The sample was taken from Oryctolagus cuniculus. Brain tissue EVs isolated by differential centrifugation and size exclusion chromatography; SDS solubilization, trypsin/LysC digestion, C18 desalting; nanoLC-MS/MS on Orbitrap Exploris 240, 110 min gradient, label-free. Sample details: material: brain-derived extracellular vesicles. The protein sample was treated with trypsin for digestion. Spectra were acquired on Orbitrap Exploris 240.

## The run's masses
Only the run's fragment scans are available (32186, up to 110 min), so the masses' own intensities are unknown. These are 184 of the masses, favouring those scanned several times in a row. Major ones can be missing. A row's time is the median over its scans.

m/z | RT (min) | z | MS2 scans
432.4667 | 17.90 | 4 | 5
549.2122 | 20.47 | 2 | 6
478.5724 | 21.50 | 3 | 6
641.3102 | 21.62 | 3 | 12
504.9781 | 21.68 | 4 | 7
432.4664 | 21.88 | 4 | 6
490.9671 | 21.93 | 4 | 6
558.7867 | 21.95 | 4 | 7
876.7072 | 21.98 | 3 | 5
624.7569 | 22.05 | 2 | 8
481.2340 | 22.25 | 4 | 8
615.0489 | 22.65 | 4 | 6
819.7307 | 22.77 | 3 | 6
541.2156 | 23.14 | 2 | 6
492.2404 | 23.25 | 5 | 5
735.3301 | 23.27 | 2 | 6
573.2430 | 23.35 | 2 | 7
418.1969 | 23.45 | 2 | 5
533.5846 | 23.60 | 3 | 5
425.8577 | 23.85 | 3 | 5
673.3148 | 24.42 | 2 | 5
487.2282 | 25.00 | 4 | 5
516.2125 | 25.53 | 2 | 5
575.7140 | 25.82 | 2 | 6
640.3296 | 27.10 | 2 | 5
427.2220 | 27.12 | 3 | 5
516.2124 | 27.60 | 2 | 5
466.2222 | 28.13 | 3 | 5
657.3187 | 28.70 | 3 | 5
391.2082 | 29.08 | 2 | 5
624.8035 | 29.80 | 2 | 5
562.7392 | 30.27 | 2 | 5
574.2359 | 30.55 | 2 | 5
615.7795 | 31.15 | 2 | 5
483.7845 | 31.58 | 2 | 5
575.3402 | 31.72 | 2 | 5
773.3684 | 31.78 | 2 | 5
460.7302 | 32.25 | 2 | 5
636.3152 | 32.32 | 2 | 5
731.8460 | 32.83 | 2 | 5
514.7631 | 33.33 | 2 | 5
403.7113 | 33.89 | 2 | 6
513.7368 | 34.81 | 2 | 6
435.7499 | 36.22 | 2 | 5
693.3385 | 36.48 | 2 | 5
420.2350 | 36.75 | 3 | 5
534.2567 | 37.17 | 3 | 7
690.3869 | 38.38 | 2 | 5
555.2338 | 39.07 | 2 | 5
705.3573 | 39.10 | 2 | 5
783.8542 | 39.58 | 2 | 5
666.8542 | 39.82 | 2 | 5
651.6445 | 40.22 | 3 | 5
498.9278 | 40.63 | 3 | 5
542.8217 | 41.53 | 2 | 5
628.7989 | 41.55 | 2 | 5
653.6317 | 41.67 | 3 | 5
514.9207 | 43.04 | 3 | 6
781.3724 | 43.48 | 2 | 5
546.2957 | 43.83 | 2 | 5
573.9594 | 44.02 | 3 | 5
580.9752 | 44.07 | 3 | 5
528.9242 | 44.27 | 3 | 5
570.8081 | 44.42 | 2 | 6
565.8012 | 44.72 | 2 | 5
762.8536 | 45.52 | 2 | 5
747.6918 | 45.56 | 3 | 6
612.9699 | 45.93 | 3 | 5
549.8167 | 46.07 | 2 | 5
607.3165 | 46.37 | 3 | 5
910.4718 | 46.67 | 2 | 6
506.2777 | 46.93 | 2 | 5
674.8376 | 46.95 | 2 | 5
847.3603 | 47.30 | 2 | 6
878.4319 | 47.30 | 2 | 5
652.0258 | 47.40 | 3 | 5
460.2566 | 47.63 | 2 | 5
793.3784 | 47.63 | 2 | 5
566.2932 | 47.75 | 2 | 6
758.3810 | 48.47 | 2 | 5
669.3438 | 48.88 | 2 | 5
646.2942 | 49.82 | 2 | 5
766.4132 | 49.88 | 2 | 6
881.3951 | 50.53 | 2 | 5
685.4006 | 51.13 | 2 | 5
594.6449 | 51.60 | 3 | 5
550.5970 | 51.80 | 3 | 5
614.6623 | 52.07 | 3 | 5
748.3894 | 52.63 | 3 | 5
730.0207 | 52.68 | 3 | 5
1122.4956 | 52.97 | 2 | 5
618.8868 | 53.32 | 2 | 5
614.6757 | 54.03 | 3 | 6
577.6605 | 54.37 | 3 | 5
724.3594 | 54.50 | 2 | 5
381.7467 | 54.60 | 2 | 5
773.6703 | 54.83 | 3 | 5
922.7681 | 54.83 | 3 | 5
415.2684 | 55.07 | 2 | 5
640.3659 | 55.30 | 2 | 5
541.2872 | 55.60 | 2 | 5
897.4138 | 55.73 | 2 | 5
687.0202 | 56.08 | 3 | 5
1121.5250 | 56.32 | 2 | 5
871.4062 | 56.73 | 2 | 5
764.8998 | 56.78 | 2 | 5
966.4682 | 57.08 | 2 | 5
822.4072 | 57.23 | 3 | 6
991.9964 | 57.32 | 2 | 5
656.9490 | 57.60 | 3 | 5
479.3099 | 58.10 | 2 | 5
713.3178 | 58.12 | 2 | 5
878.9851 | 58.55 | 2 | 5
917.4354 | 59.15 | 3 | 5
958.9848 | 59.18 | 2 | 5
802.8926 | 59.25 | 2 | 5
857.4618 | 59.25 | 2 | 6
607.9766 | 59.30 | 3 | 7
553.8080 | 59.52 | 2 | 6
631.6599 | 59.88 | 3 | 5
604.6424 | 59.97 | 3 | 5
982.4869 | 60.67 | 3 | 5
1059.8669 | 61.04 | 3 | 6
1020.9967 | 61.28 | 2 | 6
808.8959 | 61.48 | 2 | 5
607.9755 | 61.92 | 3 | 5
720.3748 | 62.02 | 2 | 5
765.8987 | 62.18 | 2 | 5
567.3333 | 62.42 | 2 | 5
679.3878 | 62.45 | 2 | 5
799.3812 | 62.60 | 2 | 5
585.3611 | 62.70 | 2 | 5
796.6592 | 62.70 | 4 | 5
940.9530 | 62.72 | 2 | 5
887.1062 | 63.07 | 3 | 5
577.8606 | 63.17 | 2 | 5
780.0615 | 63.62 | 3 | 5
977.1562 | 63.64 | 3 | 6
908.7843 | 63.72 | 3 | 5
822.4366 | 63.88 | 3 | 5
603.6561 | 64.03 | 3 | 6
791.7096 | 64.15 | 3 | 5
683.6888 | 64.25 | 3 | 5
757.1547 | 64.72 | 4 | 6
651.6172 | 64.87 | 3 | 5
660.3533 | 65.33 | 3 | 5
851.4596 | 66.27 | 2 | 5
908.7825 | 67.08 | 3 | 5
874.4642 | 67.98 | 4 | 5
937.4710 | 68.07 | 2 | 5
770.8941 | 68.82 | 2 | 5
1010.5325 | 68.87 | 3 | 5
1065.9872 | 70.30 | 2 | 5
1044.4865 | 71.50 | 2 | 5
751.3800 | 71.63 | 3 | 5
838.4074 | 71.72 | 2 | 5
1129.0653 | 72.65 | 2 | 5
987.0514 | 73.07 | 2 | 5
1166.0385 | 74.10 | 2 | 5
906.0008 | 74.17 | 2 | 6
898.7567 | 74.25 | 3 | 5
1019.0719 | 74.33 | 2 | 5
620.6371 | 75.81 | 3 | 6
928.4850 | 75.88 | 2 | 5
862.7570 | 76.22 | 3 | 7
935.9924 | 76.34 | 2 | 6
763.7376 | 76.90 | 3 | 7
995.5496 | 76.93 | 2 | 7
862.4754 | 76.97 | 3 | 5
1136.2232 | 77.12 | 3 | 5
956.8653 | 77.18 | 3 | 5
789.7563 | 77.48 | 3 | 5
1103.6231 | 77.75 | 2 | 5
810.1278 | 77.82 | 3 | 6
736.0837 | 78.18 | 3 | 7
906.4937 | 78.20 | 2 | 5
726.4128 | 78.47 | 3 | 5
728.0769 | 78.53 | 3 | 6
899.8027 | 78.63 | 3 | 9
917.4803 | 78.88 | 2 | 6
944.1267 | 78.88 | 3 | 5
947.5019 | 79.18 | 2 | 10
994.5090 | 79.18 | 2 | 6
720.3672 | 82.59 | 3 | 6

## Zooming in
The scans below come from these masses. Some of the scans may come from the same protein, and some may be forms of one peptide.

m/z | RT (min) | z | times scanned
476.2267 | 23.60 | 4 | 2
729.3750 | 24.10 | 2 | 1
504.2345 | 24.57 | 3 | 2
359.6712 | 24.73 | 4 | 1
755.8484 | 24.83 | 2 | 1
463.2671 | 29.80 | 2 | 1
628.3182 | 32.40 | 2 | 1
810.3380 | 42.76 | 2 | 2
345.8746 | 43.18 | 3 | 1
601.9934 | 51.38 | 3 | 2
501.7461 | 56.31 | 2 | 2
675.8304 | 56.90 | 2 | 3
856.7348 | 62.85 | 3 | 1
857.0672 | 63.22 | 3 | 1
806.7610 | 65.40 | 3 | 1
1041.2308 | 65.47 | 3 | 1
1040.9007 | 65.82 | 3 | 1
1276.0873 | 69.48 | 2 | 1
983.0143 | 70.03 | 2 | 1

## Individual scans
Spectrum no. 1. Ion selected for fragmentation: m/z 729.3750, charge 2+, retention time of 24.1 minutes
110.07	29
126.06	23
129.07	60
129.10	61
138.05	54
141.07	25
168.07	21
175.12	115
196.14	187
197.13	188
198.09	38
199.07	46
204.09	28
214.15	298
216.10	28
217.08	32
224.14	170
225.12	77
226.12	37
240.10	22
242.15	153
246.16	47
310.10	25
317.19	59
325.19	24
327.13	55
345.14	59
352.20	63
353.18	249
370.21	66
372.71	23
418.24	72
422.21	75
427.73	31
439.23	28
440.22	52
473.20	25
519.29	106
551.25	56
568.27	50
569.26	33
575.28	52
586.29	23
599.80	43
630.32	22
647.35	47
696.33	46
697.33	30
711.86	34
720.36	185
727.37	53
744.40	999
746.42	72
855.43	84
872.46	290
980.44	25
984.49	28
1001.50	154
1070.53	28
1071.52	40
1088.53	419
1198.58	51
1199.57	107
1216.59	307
Fragment assignments: y1 = 175.12 | y2 = 246.16 | y3 = 317.19 | y4 = 418.24 | y5 = 519.29 | y6 = 647.35 | y7 = 744.40 | y7 2+ = 372.71 | y8 = 872.46 | y9 = 1001.50 | y10 = 1088.53 | y11 = 1216.59 | b2 = 242.15 | b3 = 370.21 | b5 = 586.29 | y6-NH3 = 630.32 | y7-NH3 = 727.37 | y8-NH3 = 855.43 | y8-H2O 2+ = 427.73 | y10-H2O = 1070.53 | y10-NH3 = 1071.52 | y11-H2O = 1198.58 | y11-NH3 = 1199.57 | y11-H2O 2+ = 599.80 | b2-H2O = 224.14 | b2-NH3 = 225.12 | b3-H2O = 352.20 | b3-NH3 = 353.18 | b4-H2O = 439.23 | b4-NH3 = 440.22 | b5-H2O = 568.27 | b6-H2O = 696.33 | a2 = 214.15 | parent-H2O 2+ = 720.36 | internal-QS-H2O = 198.09 | internal-SE-H2O = 199.07 | internal-QS = 216.10 | internal-SE = 217.08 | internal-QP = 226.12 | internal-QSE-H2O = 327.13 | internal-QSE = 345.14
Leading candidate: QLQSEQPQTTAAR (prob. 90%)

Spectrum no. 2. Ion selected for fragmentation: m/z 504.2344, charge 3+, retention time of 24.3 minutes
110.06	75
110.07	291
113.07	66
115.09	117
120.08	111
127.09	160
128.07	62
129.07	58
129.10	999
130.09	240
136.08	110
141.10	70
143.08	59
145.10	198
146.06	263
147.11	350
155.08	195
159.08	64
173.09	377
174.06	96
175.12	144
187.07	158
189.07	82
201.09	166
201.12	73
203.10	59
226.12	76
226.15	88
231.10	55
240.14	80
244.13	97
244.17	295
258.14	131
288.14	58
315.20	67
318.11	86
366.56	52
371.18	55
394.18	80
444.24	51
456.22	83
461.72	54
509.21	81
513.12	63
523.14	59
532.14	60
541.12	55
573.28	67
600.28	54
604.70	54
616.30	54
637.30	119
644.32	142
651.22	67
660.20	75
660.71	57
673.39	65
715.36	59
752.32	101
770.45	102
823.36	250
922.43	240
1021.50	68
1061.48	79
Fragment assignments: y1 = 147.11 | y3 2+ = 203.10 | b2 = 258.14 | b5 = 644.32 | b7 = 922.43 | b7 2+ = 461.72 | y1-H2O = 129.10 | y1-NH3 = 130.09 | b2-H2O = 240.14 | b6-H2O 2+ = 371.18 | immonium Y = 136.08
Leading candidate: EKEEKDYPSEEK (prob. 70%)

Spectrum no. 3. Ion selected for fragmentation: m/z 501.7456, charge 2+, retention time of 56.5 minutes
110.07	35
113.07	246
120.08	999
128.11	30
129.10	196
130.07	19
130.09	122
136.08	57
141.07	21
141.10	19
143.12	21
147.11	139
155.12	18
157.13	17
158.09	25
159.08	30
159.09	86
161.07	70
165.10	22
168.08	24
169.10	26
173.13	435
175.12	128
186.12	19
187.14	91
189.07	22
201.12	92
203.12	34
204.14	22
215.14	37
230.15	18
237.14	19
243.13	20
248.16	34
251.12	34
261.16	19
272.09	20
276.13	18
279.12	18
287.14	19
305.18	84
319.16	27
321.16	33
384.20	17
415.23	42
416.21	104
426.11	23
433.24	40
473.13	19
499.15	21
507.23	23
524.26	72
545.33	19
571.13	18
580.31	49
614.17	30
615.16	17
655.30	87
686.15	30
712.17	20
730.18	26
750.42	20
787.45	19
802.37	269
Fragment assignments: y1 = 175.12 | y3 = 524.26 | y4 = 655.30 | y5 = 802.37 | b2 = 201.12 | y1-NH3 = 158.09 | y2-NH3 = 321.16 | y3-NH3 = 507.23 | a2 = 173.13 | internal-FM-CO = 251.12 | internal-FM = 279.12 | immonium F = 120.08 | immonium Y = 136.08 | immonium W = 159.09
Leading candidate: TVFMWYR (prob. 99%)

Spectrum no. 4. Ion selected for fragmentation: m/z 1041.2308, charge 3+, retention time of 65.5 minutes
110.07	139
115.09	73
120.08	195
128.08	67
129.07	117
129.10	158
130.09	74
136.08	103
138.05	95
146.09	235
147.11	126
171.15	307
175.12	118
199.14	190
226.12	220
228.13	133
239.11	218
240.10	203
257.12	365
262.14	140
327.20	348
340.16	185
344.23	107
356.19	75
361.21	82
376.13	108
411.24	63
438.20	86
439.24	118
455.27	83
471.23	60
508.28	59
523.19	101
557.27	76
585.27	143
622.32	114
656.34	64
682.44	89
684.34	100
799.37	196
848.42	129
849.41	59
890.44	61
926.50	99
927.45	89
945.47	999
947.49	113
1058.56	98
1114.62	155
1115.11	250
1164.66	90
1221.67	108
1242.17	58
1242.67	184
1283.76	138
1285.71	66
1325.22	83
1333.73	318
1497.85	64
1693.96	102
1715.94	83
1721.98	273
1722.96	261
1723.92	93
Fragment assignments: y1 = 147.11 | y2 = 262.14 | y3 = 361.21 | y4 = 508.28 | y5 = 622.32 | y7 = 848.42 | y8 = 945.47 | y9 = 1058.56 | y20 2+ = 1114.62 | y24 2+ = 1333.73 | b2 = 199.14 | b3 = 327.20 | b4 = 455.27 | y1-H2O = 129.10 | y1-NH3 = 130.09 | y8-H2O = 927.45 | y24-NH3 2+ = 1325.22 | a2 = 171.15 | internal-PQN = 340.16 | internal-VQQ = 356.19 | internal-PPENF = 585.27 | internal-PPENFV = 684.34 | immonium F = 120.08
Leading candidate: VVQQPQNVSTFINRPALGILPPENFVDK with an M+1 precursor (prob. 70%); alternatively VVQQPQNVSTFIN(+0.98)RPALGILPPENFVDK (prob. 15%)
A deamidated peptide is hard to tell from a heavier isotope of the unmodified one.

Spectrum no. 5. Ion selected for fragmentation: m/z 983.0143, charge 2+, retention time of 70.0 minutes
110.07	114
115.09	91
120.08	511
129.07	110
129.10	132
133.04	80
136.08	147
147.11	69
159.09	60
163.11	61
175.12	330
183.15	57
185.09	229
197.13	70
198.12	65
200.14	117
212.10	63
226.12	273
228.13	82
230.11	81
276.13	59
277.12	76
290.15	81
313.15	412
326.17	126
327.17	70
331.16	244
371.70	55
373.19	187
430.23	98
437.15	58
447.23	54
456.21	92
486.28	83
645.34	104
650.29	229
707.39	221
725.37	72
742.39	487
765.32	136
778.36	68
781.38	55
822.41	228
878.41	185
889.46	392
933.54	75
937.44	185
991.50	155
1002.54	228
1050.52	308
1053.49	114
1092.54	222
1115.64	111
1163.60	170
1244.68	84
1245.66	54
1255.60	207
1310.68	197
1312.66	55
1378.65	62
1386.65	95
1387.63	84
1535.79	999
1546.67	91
Fragment assignments: y1 = 175.12 | y4 = 447.23 | y6 = 707.39 | y7 = 822.41 | y8 = 937.44 | y9 = 1050.52 | y10 = 1163.60 | y11 = 1310.68 | y13 = 1535.79 | b3 = 331.16 | b4 = 430.23 | b2-H2O = 185.09 | b3-H2O = 313.15 | internal-VP = 197.13 | internal-PQ-CO = 198.12 | internal-QV-CO = 200.14 | internal-TQ-H2O = 212.10 | internal-PQ = 226.12 | internal-QV = 228.13 | internal-TQ = 230.11 | internal-QF = 276.13 | internal-PQF = 373.19 | internal-PQFI = 486.28 | immonium F = 120.08
Leading candidate: TTQVPQFILDDFIQSGR (prob. 90%)
Probable second peptide in the scan: AAFEC(+57.02)MYTLLDSC(+57.02)LDR [z=2] - b3 = 290.15 | y5 = 650.29 | y6 = 765.32 | y7 = 878.41 | y8 = 991.50 | y9 = 1092.54 | y10 = 1255.60 | y11 = 1386.65 | y12 = 1546.67

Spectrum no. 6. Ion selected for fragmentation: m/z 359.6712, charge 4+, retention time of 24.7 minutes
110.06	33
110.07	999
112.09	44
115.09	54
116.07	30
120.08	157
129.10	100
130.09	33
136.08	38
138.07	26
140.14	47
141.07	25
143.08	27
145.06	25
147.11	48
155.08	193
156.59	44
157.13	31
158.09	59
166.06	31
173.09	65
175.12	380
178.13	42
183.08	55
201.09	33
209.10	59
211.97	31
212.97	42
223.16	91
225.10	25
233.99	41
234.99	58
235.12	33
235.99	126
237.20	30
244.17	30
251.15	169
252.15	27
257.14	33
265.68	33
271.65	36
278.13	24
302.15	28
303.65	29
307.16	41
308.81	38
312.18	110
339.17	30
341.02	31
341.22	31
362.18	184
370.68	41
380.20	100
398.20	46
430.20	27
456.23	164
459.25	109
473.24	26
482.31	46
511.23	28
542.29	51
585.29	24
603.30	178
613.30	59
Fragment assignments: y1 = 175.12 | y2 = 312.18 | y2 2+ = 156.59 | y4 = 456.23 | y5 = 603.30 | y5 2+ = 302.15 | y6 2+ = 370.68 | b2 = 251.15 | b3 = 380.20 | b4 = 511.23 | y1-NH3 = 158.09 | y5-H2O = 585.29 | b3-H2O = 362.18 | a2 = 223.16 | internal-GS = 145.06 | internal-AH = 209.10 | internal-SH = 225.10 | immonium H = 110.07 | immonium R-NH3 = 112.09 | immonium F = 120.08
Leading candidate: HLEMNAHFGSHR (prob. 99%)

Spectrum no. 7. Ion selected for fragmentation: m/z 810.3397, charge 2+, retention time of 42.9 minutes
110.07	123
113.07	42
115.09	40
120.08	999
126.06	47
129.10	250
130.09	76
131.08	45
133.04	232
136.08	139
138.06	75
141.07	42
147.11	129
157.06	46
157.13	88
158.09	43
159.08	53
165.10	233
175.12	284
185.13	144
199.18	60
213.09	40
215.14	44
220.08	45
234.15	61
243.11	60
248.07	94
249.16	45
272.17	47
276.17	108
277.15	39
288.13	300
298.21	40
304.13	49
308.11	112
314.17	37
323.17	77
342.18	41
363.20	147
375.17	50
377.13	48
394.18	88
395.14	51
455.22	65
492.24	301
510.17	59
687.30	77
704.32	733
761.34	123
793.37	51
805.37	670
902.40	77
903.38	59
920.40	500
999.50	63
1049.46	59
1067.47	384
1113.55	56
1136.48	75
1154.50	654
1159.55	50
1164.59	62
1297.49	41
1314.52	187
Fragment assignments: y1 = 175.12 | y2 = 276.17 | y3 = 363.20 | y4 = 492.24 | y6 = 704.32 | y7 = 805.37 | y8 = 920.40 | y9 = 1067.47 | y10 = 1154.50 | y11 = 1314.52 | b2 = 159.08 | y1-NH3 = 158.09 | y6-NH3 = 687.30 | y7-H2O 2+ = 394.18 | y9-H2O = 1049.46 | y10-H2O = 1136.48 | y11-NH3 = 1297.49 | b2-H2O = 141.07 | b3-H2O = 288.13 | a2 = 131.08 | internal-PD = 213.09 | internal-C(+57.02)S-CO = 220.08 | internal-C(+57.02)S = 248.07 | internal-FC(+57.02) = 308.11 | internal-FC(+57.02)S-H2O = 377.13 | internal-FC(+57.02)S = 395.14 | internal-C(+57.02)SFD = 510.17 | immonium F = 120.08 | immonium C(cam) = 133.04
Leading candidate: GTFC(+57.02)SFDTPDESTR (prob. 99%)

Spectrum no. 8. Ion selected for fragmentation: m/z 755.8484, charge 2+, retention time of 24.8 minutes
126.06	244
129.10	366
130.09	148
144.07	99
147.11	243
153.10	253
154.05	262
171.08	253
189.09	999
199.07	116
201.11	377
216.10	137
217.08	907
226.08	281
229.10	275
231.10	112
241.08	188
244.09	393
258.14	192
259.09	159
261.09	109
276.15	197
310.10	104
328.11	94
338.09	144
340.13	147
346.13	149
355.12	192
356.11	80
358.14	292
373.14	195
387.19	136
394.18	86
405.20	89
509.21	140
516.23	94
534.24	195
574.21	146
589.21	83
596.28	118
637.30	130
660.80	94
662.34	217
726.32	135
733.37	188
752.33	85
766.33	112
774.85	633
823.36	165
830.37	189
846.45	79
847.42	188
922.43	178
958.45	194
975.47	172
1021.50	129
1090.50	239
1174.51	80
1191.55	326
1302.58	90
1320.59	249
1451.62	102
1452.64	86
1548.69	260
Fragment assignments: y1 = 147.11 | y2 = 276.15 | y3 = 405.20 | y6 = 752.33 | b2 = 258.14 | b3 = 387.19 | b4 = 516.23 | b7 = 922.43 | y1-H2O = 129.10 | y1-NH3 = 130.09
Leading candidate: EKEEKDYPSEEK (prob. 90%)
Probable second peptide in the scan: SEENEEPMETDQNAKEEEK [z=3] - b2 = 217.08 | b3 = 346.13 | y4 = 534.24 | b5 = 589.21 | y5 = 662.34 | y6 = 733.37 | y8 = 975.47 | y9 = 1090.50 | y10 = 1191.55 | y11 = 1320.59 | y13 = 1548.69

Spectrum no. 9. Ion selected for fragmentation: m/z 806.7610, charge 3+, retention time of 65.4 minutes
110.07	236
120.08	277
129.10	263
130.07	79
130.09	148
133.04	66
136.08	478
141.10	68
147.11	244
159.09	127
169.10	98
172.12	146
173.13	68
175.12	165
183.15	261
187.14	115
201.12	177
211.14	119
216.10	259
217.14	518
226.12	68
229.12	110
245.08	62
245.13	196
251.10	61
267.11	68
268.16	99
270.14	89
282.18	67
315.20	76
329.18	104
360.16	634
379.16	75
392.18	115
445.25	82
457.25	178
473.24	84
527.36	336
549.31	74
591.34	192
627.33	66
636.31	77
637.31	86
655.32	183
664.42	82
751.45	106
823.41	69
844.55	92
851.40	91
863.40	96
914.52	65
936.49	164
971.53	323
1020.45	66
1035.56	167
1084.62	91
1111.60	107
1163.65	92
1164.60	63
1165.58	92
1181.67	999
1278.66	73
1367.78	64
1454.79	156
Fragment assignments: y1 = 147.11 | y5 = 527.36 | y6 = 664.42 | y7 = 751.45 | y8 = 914.52 | y9 = 971.53 | y10 = 1084.62 | y11 = 1181.67 | y11 2+ = 591.34 | y13 = 1367.78 | y14 = 1454.79 | b2 = 245.13 | b3 = 360.16 | b4 = 473.24 | b5 = 636.31 | b7 = 851.40 | y1-H2O = 129.10 | y1-NH3 = 130.09 | y11-H2O = 1163.65 | a2 = 217.14 | a4 = 445.25 | a7 = 823.41 | internal-PA-CO = 141.10 | internal-PA = 169.10 | internal-IS-CO = 173.13 | internal-PI-CO = 183.15 | internal-IS = 201.12 | internal-PI = 211.14 | internal-SQ = 216.10 | internal-LD = 229.12 | internal-YS = 251.10 | internal-PIG = 268.16 | internal-PAL = 282.18 | internal-SQI = 329.18 | internal-YSQ = 379.16 | internal-DLY = 392.18 | internal-PIGYSH = 655.32 | immonium H = 110.07 | immonium Y = 136.08
Leading candidate: MLDLYSQISSVPIGYSHPALVK (prob. 99%)

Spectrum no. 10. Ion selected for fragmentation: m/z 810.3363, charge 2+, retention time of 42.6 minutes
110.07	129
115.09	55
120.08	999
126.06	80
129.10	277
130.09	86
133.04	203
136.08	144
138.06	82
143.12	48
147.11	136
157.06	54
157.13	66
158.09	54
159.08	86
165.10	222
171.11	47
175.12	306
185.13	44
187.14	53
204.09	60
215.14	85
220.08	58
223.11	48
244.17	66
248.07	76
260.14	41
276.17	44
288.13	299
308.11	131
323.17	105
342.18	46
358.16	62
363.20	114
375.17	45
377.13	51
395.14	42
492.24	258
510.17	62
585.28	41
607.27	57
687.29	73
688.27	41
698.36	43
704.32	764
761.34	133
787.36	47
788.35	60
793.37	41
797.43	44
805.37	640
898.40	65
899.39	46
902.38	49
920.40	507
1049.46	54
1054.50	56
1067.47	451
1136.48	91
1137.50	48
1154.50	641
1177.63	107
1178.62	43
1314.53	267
Same precursor as scan 7 and at about the same time. Recurring here: that scan's y3, y4, y6, y7, y8, y9, y10 and y11.
Fragment assignments: y1 = 175.12 | y2 = 276.17 | y3 = 363.20 | y4 = 492.24 | y5 = 607.27 | y6 = 704.32 | y7 = 805.37 | y8 = 920.40 | y9 = 1067.47 | y10 = 1154.50 | y11 = 1314.53 | b2 = 159.08 | y1-NH3 = 158.09 | y6-NH3 = 687.29 | y7-H2O = 787.36 | y7-NH3 = 788.35 | y8-H2O = 902.38 | y9-H2O = 1049.46 | y10-H2O = 1136.48 | b3-H2O = 288.13 | internal-C(+57.02)S-CO = 220.08 | internal-C(+57.02)S = 248.07 | internal-FC(+57.02) = 308.11 | internal-FC(+57.02)S-H2O = 377.13 | internal-FC(+57.02)S = 395.14 | internal-C(+57.02)SFD = 510.17 | immonium F = 120.08 | immonium C(cam) = 133.04
Leading candidate: GTFC(+57.02)SFDTPDESTR (prob. 99%)

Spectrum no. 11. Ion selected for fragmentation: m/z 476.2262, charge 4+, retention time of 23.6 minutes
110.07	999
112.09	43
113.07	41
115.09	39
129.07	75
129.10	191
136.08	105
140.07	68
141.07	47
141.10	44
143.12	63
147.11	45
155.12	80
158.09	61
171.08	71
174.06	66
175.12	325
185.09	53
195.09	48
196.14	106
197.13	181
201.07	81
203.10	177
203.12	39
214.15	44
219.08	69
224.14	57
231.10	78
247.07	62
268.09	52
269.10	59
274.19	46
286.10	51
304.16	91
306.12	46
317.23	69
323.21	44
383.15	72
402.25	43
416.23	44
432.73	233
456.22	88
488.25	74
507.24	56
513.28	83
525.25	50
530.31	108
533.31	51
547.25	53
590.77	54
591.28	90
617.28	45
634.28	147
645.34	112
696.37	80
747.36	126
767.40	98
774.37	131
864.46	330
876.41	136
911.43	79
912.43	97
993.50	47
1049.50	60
Fragment assignments: y1 = 175.12 | y2 = 274.19 | y3 = 402.25 | y4 = 530.31 | y5 = 645.34 | y6 = 774.37 | y7 = 911.43 | y7 2+ = 456.22 | y1-NH3 = 158.09 | y4-NH3 = 513.28 | b2-H2O = 224.14 | b3-H2O = 323.21 | a2 = 214.15 | internal-MNH = 383.15 | immonium H = 110.07 | immonium R-NH3 = 112.09
Leading candidate: QLVMNHMHHEDQQVR (prob. 99%)

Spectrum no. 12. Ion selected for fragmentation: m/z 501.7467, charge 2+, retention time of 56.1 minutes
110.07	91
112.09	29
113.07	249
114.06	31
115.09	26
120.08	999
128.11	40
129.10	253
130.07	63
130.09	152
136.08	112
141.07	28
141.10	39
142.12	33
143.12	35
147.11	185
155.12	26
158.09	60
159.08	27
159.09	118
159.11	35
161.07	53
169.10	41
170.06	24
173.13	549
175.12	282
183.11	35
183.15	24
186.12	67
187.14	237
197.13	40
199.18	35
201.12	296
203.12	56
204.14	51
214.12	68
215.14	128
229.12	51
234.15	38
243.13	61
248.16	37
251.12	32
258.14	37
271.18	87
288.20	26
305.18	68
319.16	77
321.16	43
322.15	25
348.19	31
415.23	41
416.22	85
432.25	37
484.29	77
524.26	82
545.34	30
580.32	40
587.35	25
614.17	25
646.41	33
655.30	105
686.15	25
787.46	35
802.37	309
The same precursor as scan 3 and at about the same time. The peaks in common include scan 3's b2, y1, y3, y4 and y5.
Fragment assignments: y1 = 175.12 | y3 = 524.26 | y4 = 655.30 | y5 = 802.37 | b2 = 201.12 | b3 = 348.19 | y1-NH3 = 158.09 | y2-NH3 = 321.16 | b2-H2O = 183.11 | a2 = 173.13 | immonium R-NH3 = 112.09 | immonium F = 120.08 | immonium Y = 136.08 | immonium W = 159.09
Leading candidate: TVFMWYR (prob. 98%)

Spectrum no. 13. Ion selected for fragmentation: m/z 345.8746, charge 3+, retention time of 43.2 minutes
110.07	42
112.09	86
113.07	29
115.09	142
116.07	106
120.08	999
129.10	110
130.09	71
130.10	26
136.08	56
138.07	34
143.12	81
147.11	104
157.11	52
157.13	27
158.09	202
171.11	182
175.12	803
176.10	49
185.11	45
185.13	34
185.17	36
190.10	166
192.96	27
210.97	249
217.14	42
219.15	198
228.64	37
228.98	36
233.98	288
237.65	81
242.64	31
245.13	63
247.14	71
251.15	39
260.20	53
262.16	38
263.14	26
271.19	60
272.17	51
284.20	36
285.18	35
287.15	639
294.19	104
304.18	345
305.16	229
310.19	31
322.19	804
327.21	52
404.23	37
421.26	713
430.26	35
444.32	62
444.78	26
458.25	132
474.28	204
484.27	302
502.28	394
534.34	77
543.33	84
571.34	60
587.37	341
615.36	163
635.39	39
Fragment assignments: y1 = 175.12 | y2 = 322.19 | y3 = 421.26 | y4 = 534.34 | y5 = 635.39 | y7 2+ = 444.78 | b2 = 304.18 | b4 = 502.28 | b5 = 615.36 | y1-H2O = 157.11 | y1-NH3 = 158.09 | y2-NH3 = 305.16 | y3-NH3 = 404.23 | b2-NH3 = 287.15 | b4-H2O = 484.27 | b4-H2O 2+ = 242.64 | a4 = 474.28 | a5 = 587.37 | internal-VF-CO = 219.15 | internal-VF = 247.14 | immonium R-NH3 = 112.09 | immonium F = 120.08
Leading candidate: FRPTLVFR (prob. 99%)

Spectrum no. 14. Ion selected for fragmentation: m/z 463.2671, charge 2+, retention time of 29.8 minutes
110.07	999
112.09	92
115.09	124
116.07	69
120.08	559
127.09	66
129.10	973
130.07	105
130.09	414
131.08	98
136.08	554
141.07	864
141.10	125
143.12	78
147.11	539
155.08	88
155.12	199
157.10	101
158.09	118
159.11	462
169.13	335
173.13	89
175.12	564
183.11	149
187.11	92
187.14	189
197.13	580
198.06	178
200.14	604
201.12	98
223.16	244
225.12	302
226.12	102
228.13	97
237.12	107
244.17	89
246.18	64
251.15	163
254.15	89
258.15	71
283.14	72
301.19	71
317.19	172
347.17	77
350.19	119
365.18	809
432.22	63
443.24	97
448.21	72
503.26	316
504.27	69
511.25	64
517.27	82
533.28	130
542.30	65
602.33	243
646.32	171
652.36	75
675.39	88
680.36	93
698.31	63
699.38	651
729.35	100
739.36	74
Fragment assignments: y1 = 147.11 | y2 = 246.18 | y6 = 675.39 | b2 = 251.15 | b5 = 533.28 | b6 = 680.36 | y1-H2O = 129.10 | y1-NH3 = 130.09 | a2 = 223.16 | a6 = 652.36 | internal-GPQ = 283.14 | immonium H = 110.07 | immonium F = 120.08
Leading candidate: HLGPQFVK (prob. 80%); alternatively HISADRVK (prob. 10%)
The fragments do not clearly separate these candidates.
Probable second peptide in the scan: NLPVADAAR [z=2] - y1 = 175.12 | b2 = 228.13 | y3 = 317.19 | y4 = 432.22 | y5 = 503.26 | y6 = 602.33 | y7 = 699.38

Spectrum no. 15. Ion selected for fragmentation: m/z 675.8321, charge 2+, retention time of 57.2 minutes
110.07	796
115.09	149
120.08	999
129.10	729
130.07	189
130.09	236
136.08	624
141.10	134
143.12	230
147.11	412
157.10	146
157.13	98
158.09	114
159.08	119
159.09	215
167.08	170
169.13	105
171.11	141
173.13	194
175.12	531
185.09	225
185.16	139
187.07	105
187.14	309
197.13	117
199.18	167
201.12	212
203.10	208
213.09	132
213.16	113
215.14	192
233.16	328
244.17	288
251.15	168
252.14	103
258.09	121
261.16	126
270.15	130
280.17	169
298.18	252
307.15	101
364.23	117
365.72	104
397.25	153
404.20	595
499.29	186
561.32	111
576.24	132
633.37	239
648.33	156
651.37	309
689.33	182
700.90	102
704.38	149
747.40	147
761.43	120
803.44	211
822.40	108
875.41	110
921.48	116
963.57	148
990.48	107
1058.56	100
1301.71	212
Fragment assignments: y1 = 147.11 | y2 = 307.15 | y3 = 404.20 | y5 = 576.24 | y6 = 689.33 | y7 = 875.41 | b2 = 261.16 | y1-H2O = 129.10 | y1-NH3 = 130.09 | a2 = 233.16 | immonium F = 120.08 | immonium W = 159.09
Leading candidate: IFNTWLGDPC(+57.02)K (prob. 99%)
Probable second peptide in the scan: LHLPTAPPPLNEGESLVSR [z=3] - y1 = 175.12 | b2 = 251.15 | b3 = 364.23 | b6 = 633.37 | y7 = 747.40 | y9 = 990.48

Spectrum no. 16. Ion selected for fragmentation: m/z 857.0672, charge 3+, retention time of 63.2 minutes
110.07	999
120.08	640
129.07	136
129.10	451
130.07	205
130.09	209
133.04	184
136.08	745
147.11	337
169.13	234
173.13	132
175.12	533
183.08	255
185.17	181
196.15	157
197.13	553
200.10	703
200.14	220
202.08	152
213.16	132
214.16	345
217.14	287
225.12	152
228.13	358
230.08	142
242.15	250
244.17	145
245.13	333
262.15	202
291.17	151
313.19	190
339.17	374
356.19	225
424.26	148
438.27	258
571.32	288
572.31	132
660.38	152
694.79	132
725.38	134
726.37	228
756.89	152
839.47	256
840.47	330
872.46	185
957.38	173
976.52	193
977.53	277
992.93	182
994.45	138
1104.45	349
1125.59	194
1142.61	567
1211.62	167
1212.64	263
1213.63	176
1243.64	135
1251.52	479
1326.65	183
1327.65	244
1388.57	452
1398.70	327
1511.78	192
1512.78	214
Fragment assignments: y1 = 175.12 | y2 = 262.15 | y7 = 957.38 | y8 = 1104.45 | y9 = 1251.52 | y10 = 1388.57 | y10 2+ = 694.79 | b2 = 242.15 | b3 = 356.19 | b2-NH3 = 225.12 | b3-NH3 = 339.17 | a2 = 214.16 | immonium H = 110.07 | immonium F = 120.08 | immonium C(cam) = 133.04 | immonium Y = 136.08
Leading candidate: QLNIVQNAEAVHFFC(+57.02)NYEESR with an M+1 precursor (prob. 65%); alternatively QLNIVQN(+0.98)AEAVHFFC(+57.02)NYEESR (prob. 20%); alternatively QLNIVQ(+0.98)NAEAVHFFC(+57.02)NYEESR (prob. 5%)
A deamidated peptide is hard to tell from a heavier isotope of the unmodified one.

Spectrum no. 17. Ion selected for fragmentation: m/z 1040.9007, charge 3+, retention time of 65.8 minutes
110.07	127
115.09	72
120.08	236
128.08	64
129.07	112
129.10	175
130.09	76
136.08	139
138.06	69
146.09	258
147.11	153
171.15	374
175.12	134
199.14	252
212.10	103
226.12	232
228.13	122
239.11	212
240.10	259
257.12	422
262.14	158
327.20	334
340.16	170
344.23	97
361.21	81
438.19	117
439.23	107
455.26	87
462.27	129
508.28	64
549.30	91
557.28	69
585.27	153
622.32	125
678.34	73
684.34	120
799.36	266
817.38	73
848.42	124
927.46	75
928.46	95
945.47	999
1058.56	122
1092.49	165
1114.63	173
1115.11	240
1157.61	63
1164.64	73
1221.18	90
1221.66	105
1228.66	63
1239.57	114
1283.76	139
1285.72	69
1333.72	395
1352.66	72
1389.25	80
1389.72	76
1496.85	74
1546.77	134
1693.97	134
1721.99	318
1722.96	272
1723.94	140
Fragment assignments: y1 = 147.11 | y2 = 262.14 | y3 = 361.21 | y4 = 508.28 | y5 = 622.32 | y7 = 848.42 | y8 = 945.47 | y9 = 1058.56 | y11 = 1228.66 | y20 2+ = 1114.63 | y22 2+ = 1221.18 | y24 2+ = 1333.72 | b2 = 199.14 | b3 = 327.20 | b4 = 455.26 | y1-H2O = 129.10 | y1-NH3 = 130.09 | y8-H2O = 927.46 | y25-NH3 2+ = 1389.25 | a2 = 171.15 | internal-PQN = 340.16 | internal-PQNV = 439.23 | internal-PPENF = 585.27 | internal-PPENFV = 684.34 | immonium F = 120.08
Leading candidate: VVQQPQNVSTFINRPALGILPPENFVDK (prob. 99%)

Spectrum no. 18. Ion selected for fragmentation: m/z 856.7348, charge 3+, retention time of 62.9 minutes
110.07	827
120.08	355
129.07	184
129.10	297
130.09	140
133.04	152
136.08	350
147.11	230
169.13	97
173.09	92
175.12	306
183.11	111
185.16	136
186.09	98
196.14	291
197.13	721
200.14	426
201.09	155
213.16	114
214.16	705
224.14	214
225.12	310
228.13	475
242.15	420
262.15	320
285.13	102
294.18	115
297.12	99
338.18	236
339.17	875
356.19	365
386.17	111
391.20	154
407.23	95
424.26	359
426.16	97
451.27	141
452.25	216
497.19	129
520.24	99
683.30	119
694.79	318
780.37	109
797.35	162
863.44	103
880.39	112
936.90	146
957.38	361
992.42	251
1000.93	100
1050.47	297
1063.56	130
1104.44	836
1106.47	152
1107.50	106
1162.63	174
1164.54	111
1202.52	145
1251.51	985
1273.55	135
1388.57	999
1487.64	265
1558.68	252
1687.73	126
Fragment assignments: y1 = 175.12 | y2 = 262.15 | y3 = 391.20 | y4 = 520.24 | y5 = 683.30 | y6 = 797.35 | y7 = 957.38 | y8 = 1104.44 | y9 = 1251.51 | y10 = 1388.57 | y10 2+ = 694.79 | y11 = 1487.64 | y12 = 1558.68 | y13 = 1687.73 | y15 2+ = 936.90 | y16 2+ = 1000.93 | y17 2+ = 1050.47 | b2 = 242.15 | b3 = 356.19 | y16-NH3 2+ = 992.42 | b2-H2O = 224.14 | b2-NH3 = 225.12 | b3-H2O = 338.18 | b3-NH3 = 339.17 | b4-H2O = 451.27 | b4-NH3 = 452.25 | b10-H2O = 1063.56 | b11-H2O = 1162.63 | a2 = 214.16 | internal-AE-CO = 173.09 | internal-IV-CO = 185.16 | internal-NA = 186.09 | internal-LN-CO = 200.14 | internal-AE = 201.09 | internal-IV = 213.16 | internal-LN = 228.13 | internal-HF = 285.13 | internal-NAEA = 386.17 | immonium H = 110.07 | immonium F = 120.08 | immonium C(cam) = 133.04 | immonium Y = 136.08
Leading candidate: QLNIVQNAEAVHFFC(+57.02)NYEESR (prob. 99%)

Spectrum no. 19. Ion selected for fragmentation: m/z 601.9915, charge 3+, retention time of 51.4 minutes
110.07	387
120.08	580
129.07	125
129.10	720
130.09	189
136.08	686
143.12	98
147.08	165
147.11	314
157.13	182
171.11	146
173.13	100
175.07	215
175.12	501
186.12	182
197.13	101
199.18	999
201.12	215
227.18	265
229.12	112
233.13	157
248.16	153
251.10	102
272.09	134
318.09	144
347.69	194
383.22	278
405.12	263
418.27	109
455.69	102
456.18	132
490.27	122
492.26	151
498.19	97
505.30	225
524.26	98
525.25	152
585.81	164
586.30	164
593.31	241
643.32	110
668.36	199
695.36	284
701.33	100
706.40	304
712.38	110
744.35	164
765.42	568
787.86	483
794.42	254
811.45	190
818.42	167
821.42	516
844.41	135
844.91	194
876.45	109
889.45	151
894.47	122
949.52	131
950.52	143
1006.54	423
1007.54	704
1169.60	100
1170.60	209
Fragment assignments: y1 = 147.11 | y2 = 248.16 | y4 = 418.27 | y5 = 505.30 | y6 = 668.36 | y7 = 765.42 | y7 2+ = 383.22 | y8 = 894.47 | b6 = 712.38 | b7 = 811.45 | y1-H2O = 129.10 | y1-NH3 = 130.09 | y4-NH3 2+ = 201.12 | y8-H2O = 876.45 | b4-H2O = 524.26 | b4-NH3 = 525.25 | b6-NH3 = 695.36 | b6-H2O 2+ = 347.69 | b7-NH3 = 794.42 | immonium H = 110.07 | immonium Y = 136.08
Leading candidate: QLYHLGVVEPYSGLTK (prob. 99%)
Probable second peptide in the scan: ILSSDDYGKDLTSVMR [z=3] - y1 = 175.12 | b2 = 227.18 | y4 = 492.26 | y5 = 593.31 | y6 = 706.40 | y7 = 821.42 | y9 = 1006.54 | y10 = 1169.60

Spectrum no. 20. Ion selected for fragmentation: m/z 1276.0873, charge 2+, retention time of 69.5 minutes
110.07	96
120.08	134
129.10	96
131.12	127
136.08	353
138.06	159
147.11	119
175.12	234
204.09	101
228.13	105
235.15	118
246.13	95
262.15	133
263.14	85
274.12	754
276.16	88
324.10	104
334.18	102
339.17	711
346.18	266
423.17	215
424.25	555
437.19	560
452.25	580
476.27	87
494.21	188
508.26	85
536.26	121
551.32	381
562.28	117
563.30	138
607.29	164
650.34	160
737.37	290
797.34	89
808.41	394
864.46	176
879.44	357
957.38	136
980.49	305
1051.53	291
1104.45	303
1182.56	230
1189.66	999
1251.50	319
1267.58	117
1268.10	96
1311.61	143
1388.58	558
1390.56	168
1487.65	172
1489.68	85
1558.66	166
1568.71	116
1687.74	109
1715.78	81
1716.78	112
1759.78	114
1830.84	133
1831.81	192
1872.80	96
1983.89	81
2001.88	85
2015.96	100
Relative to scan 18, the neutral mass is about 17.02 Da lighter. The peaks in common include scan 18's y6, y7, y8, y9, y10, y11, y12 and y13. Moved by the same mass: scan 18's b3 to 339.17.
Fragment assignments: y1 = 175.12 | y2 = 262.15 | y6 = 797.34 | y7 = 957.38 | y8 = 1104.45 | y9 = 1251.50 | y10 = 1388.58 | y11 = 1487.65 | y12 = 1558.66 | y13 = 1687.74 | y15 = 1872.80 | b3 = 339.17 | b4 = 452.25 | b5 = 551.32 | b8 = 864.46 | a4 = 424.25 | parent-NH3 2+ = 1267.58 | immonium H = 110.07 | immonium F = 120.08 | immonium Y = 136.08
Leading candidate: (-17.03)-QLNIVQNAEAVHFFC(+57.02)NYEESR (prob. 99%)
Probable second peptide in the scan: LC(+57.02)YVALDFEQEMATAASSSSLEK [z=2] - y1 = 147.11 | b2 = 274.12 | y2 = 276.16 | b3 = 437.19 | y4 = 476.27 | b4 = 536.26 | y5 = 563.30 | b5 = 607.29 | y6 = 650.34 | y7 = 737.37 | y8 = 808.41 | y9 = 879.44 | y10 = 980.49 | y11 = 1051.53 | y12 = 1182.56 | y13 = 1311.61 | y15 = 1568.71 | y16 = 1715.78

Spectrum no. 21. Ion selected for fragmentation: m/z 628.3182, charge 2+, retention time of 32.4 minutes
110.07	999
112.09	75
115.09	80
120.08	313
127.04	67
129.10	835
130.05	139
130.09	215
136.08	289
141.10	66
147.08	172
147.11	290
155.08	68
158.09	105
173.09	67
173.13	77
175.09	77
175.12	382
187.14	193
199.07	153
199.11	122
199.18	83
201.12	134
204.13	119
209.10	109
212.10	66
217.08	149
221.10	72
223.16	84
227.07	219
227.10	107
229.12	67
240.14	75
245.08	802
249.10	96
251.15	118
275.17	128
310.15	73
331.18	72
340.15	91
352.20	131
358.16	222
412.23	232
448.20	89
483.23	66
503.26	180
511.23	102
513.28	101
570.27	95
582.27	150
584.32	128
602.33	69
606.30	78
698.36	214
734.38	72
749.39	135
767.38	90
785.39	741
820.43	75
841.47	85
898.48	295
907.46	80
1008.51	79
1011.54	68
Fragment assignments: y1 = 147.11 | y2 = 204.13 | y3 = 275.17 | y4 = 412.23 | y5 = 513.28 | y6 = 584.32 | y7 = 698.36 | y8 = 785.39 | y9 = 898.48 | b2 = 245.08 | b3 = 358.16 | y1-H2O = 129.10 | y1-NH3 = 130.09 | y8-H2O = 767.38 | b2-H2O = 227.07 | b3-H2O = 340.15 | a2 = 217.08 | internal-AT-H2O = 155.08 | internal-AT = 173.09 | internal-LS-CO = 173.13 | internal-LS = 201.12 | internal-HA = 209.10 | internal-DL = 229.12 | internal-ATH = 310.15 | immonium H = 110.07
Leading candidate: EDLLSNATHAGK (prob. 99%)

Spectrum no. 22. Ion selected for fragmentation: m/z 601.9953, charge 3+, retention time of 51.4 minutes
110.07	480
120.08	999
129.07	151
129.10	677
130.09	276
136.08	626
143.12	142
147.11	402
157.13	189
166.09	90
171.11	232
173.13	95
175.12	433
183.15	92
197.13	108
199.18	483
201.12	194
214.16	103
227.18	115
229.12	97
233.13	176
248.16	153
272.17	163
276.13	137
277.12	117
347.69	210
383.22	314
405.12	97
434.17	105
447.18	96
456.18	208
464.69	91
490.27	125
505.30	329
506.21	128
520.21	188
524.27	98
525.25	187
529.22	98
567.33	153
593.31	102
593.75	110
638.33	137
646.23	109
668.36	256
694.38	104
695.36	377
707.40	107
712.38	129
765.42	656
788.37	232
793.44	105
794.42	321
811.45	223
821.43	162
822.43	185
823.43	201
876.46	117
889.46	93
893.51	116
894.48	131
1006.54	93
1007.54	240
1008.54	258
Same precursor as scan 19 and at about the same time. Recurring here: that scan's b6, b7, y1, y2, y5, y6, y7 and y7 2+.
Fragment assignments: y1 = 147.11 | y2 = 248.16 | y5 = 505.30 | y6 = 668.36 | y7 = 765.42 | y7 2+ = 383.22 | b6 = 712.38 | b7 = 811.45 | y1-H2O = 129.10 | y1-NH3 = 130.09 | y4-NH3 2+ = 201.12 | y8-H2O = 876.46 | b4-H2O = 524.27 | b4-NH3 = 525.25 | b5-NH3 = 638.33 | b6-H2O = 694.38 | b6-NH3 = 695.36 | b6-H2O 2+ = 347.69 | b7-H2O = 793.44 | b7-NH3 = 794.42 | a2 = 214.16 | internal-LG-CO = 143.12 | internal-LG = 171.11 | internal-VE = 229.12 | immonium H = 110.07 | immonium Y = 136.08
Leading candidate: QLYHLGVVEPYSGLTK (prob. 90%)

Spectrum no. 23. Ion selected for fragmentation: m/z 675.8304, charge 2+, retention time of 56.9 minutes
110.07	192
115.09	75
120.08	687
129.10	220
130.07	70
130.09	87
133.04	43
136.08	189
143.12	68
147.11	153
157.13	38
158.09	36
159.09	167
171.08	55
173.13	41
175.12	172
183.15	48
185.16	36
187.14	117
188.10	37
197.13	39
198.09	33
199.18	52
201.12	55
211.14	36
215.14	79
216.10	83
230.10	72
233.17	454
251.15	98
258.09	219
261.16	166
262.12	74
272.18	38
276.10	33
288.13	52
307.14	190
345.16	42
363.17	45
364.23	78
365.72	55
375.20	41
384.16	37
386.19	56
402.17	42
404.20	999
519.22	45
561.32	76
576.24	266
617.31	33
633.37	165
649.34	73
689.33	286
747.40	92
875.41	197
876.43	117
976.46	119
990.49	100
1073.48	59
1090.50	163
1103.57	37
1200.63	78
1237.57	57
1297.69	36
The same precursor as scan 15 and at about the same time. The peaks in common include that scan's b2, y1, y2, y3, y5, y6 and y7.
Fragment assignments: y1 = 147.11 | y2 = 307.14 | y3 = 404.20 | y4 = 519.22 | y5 = 576.24 | y6 = 689.33 | y7 = 875.41 | y8 = 976.46 | y9 = 1090.50 | y10 = 1237.57 | b2 = 261.16 | b3 = 375.20 | y1-H2O = 129.10 | y1-NH3 = 130.09 | y3-H2O = 386.19 | y9-NH3 = 1073.48 | a2 = 233.17 | internal-NT-CO = 188.10 | internal-NT-H2O = 198.09 | internal-NT = 216.10 | internal-PC(+57.02)-CO = 230.10 | internal-PC(+57.02) = 258.09 | internal-FN = 262.12 | internal-TW = 288.13 | internal-FNT-H2O = 345.16 | internal-FNT = 363.17 | immonium F = 120.08 | immonium C(cam) = 133.04 | immonium W = 159.09
Leading candidate: IFNTWLGDPC(+57.02)K (prob. 99%)
Probable second peptide in the scan: LHLPTAPPPLNEGESLVSR [z=3] - y1 = 175.12 | b2 = 251.15 | b3 = 364.23 | b6 = 633.37 | y7 = 747.40 | y9 = 990.49 | y10 = 1103.57 | y11 = 1200.63

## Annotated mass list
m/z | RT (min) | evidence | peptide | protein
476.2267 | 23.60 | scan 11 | QLVMNHMHHEDQQVR | ATP6V1H
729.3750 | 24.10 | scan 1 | QLQSEQPQTTAAR | ATP6V1H
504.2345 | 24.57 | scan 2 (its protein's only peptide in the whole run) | EKEEKDYPSEEK (uncertain) | SPAG17, if the peptide is right (rests on one peptide)
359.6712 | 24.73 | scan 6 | HLEMNAHFGSHR | DHX9
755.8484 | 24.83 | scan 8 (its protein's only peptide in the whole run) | EKEEKDYPSEEK | SPAG17 (rests on one peptide)
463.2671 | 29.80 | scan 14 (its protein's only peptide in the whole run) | HLGPQFVK (uncertain) | NT5C, if the peptide is right (rests on one peptide)
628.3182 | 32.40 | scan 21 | EDLLSNATHAGK | ABAT
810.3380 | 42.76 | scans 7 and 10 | GTFC(+57.02)SFDTPDESTR | ABAT
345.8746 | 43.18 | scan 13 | FRPTLVFR | ABAT
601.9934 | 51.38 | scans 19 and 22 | QLYHLGVVEPYSGLTK | DHX9
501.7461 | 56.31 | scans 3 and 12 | TVFMWYR | ABAT
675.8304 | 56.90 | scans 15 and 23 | IFNTWLGDPC(+57.02)K | ABAT
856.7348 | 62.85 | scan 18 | QLNIVQNAEAVHFFC(+57.02)NYEESR | ABAT
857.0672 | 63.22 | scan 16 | QLNIVQNAEAVHFFC(+57.02)NYEESR with an M+1 precursor (uncertain) | ABAT
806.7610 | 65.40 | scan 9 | MLDLYSQISSVPIGYSHPALVK | ABAT
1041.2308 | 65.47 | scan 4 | VVQQPQNVSTFINRPALGILPPENFVDK with an M+1 precursor (uncertain) | ABAT
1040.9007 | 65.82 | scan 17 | VVQQPQNVSTFINRPALGILPPENFVDK | ABAT
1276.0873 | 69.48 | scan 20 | (-17.03)-QLNIVQNAEAVHFFC(+57.02)NYEESR | ABAT
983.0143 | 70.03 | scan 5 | TTQVPQFILDDFIQSGR | DHX9

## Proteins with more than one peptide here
- Scans 1 and 11: 2 peptides of V-type proton ATPase subunit H (ATP6V1H, G1TBC4). These scans cover residues 435-449 and 470-482 of its 483 residues.
- Scans 3, 4, 7, 9, 10, 12, 13, 15, 16, 17, 18, 20, 21 and 23: 8 peptides of 4-aminobutyrate aminotransferase, mitochondrial (ABAT, G1SZL3). These scans cover residues 76-96, 108-157, 189-195, 393-403, 417-428, 452-465 and 489-496 of its 515 residues.
- Scans 5, 6, 19 and 22: 3 peptides of ATP-dependent RNA helicase A (DHX9, A0A5F9C8S1). These scans cover residues 249-264, 418-434 and 669-680 of its 1298 residues.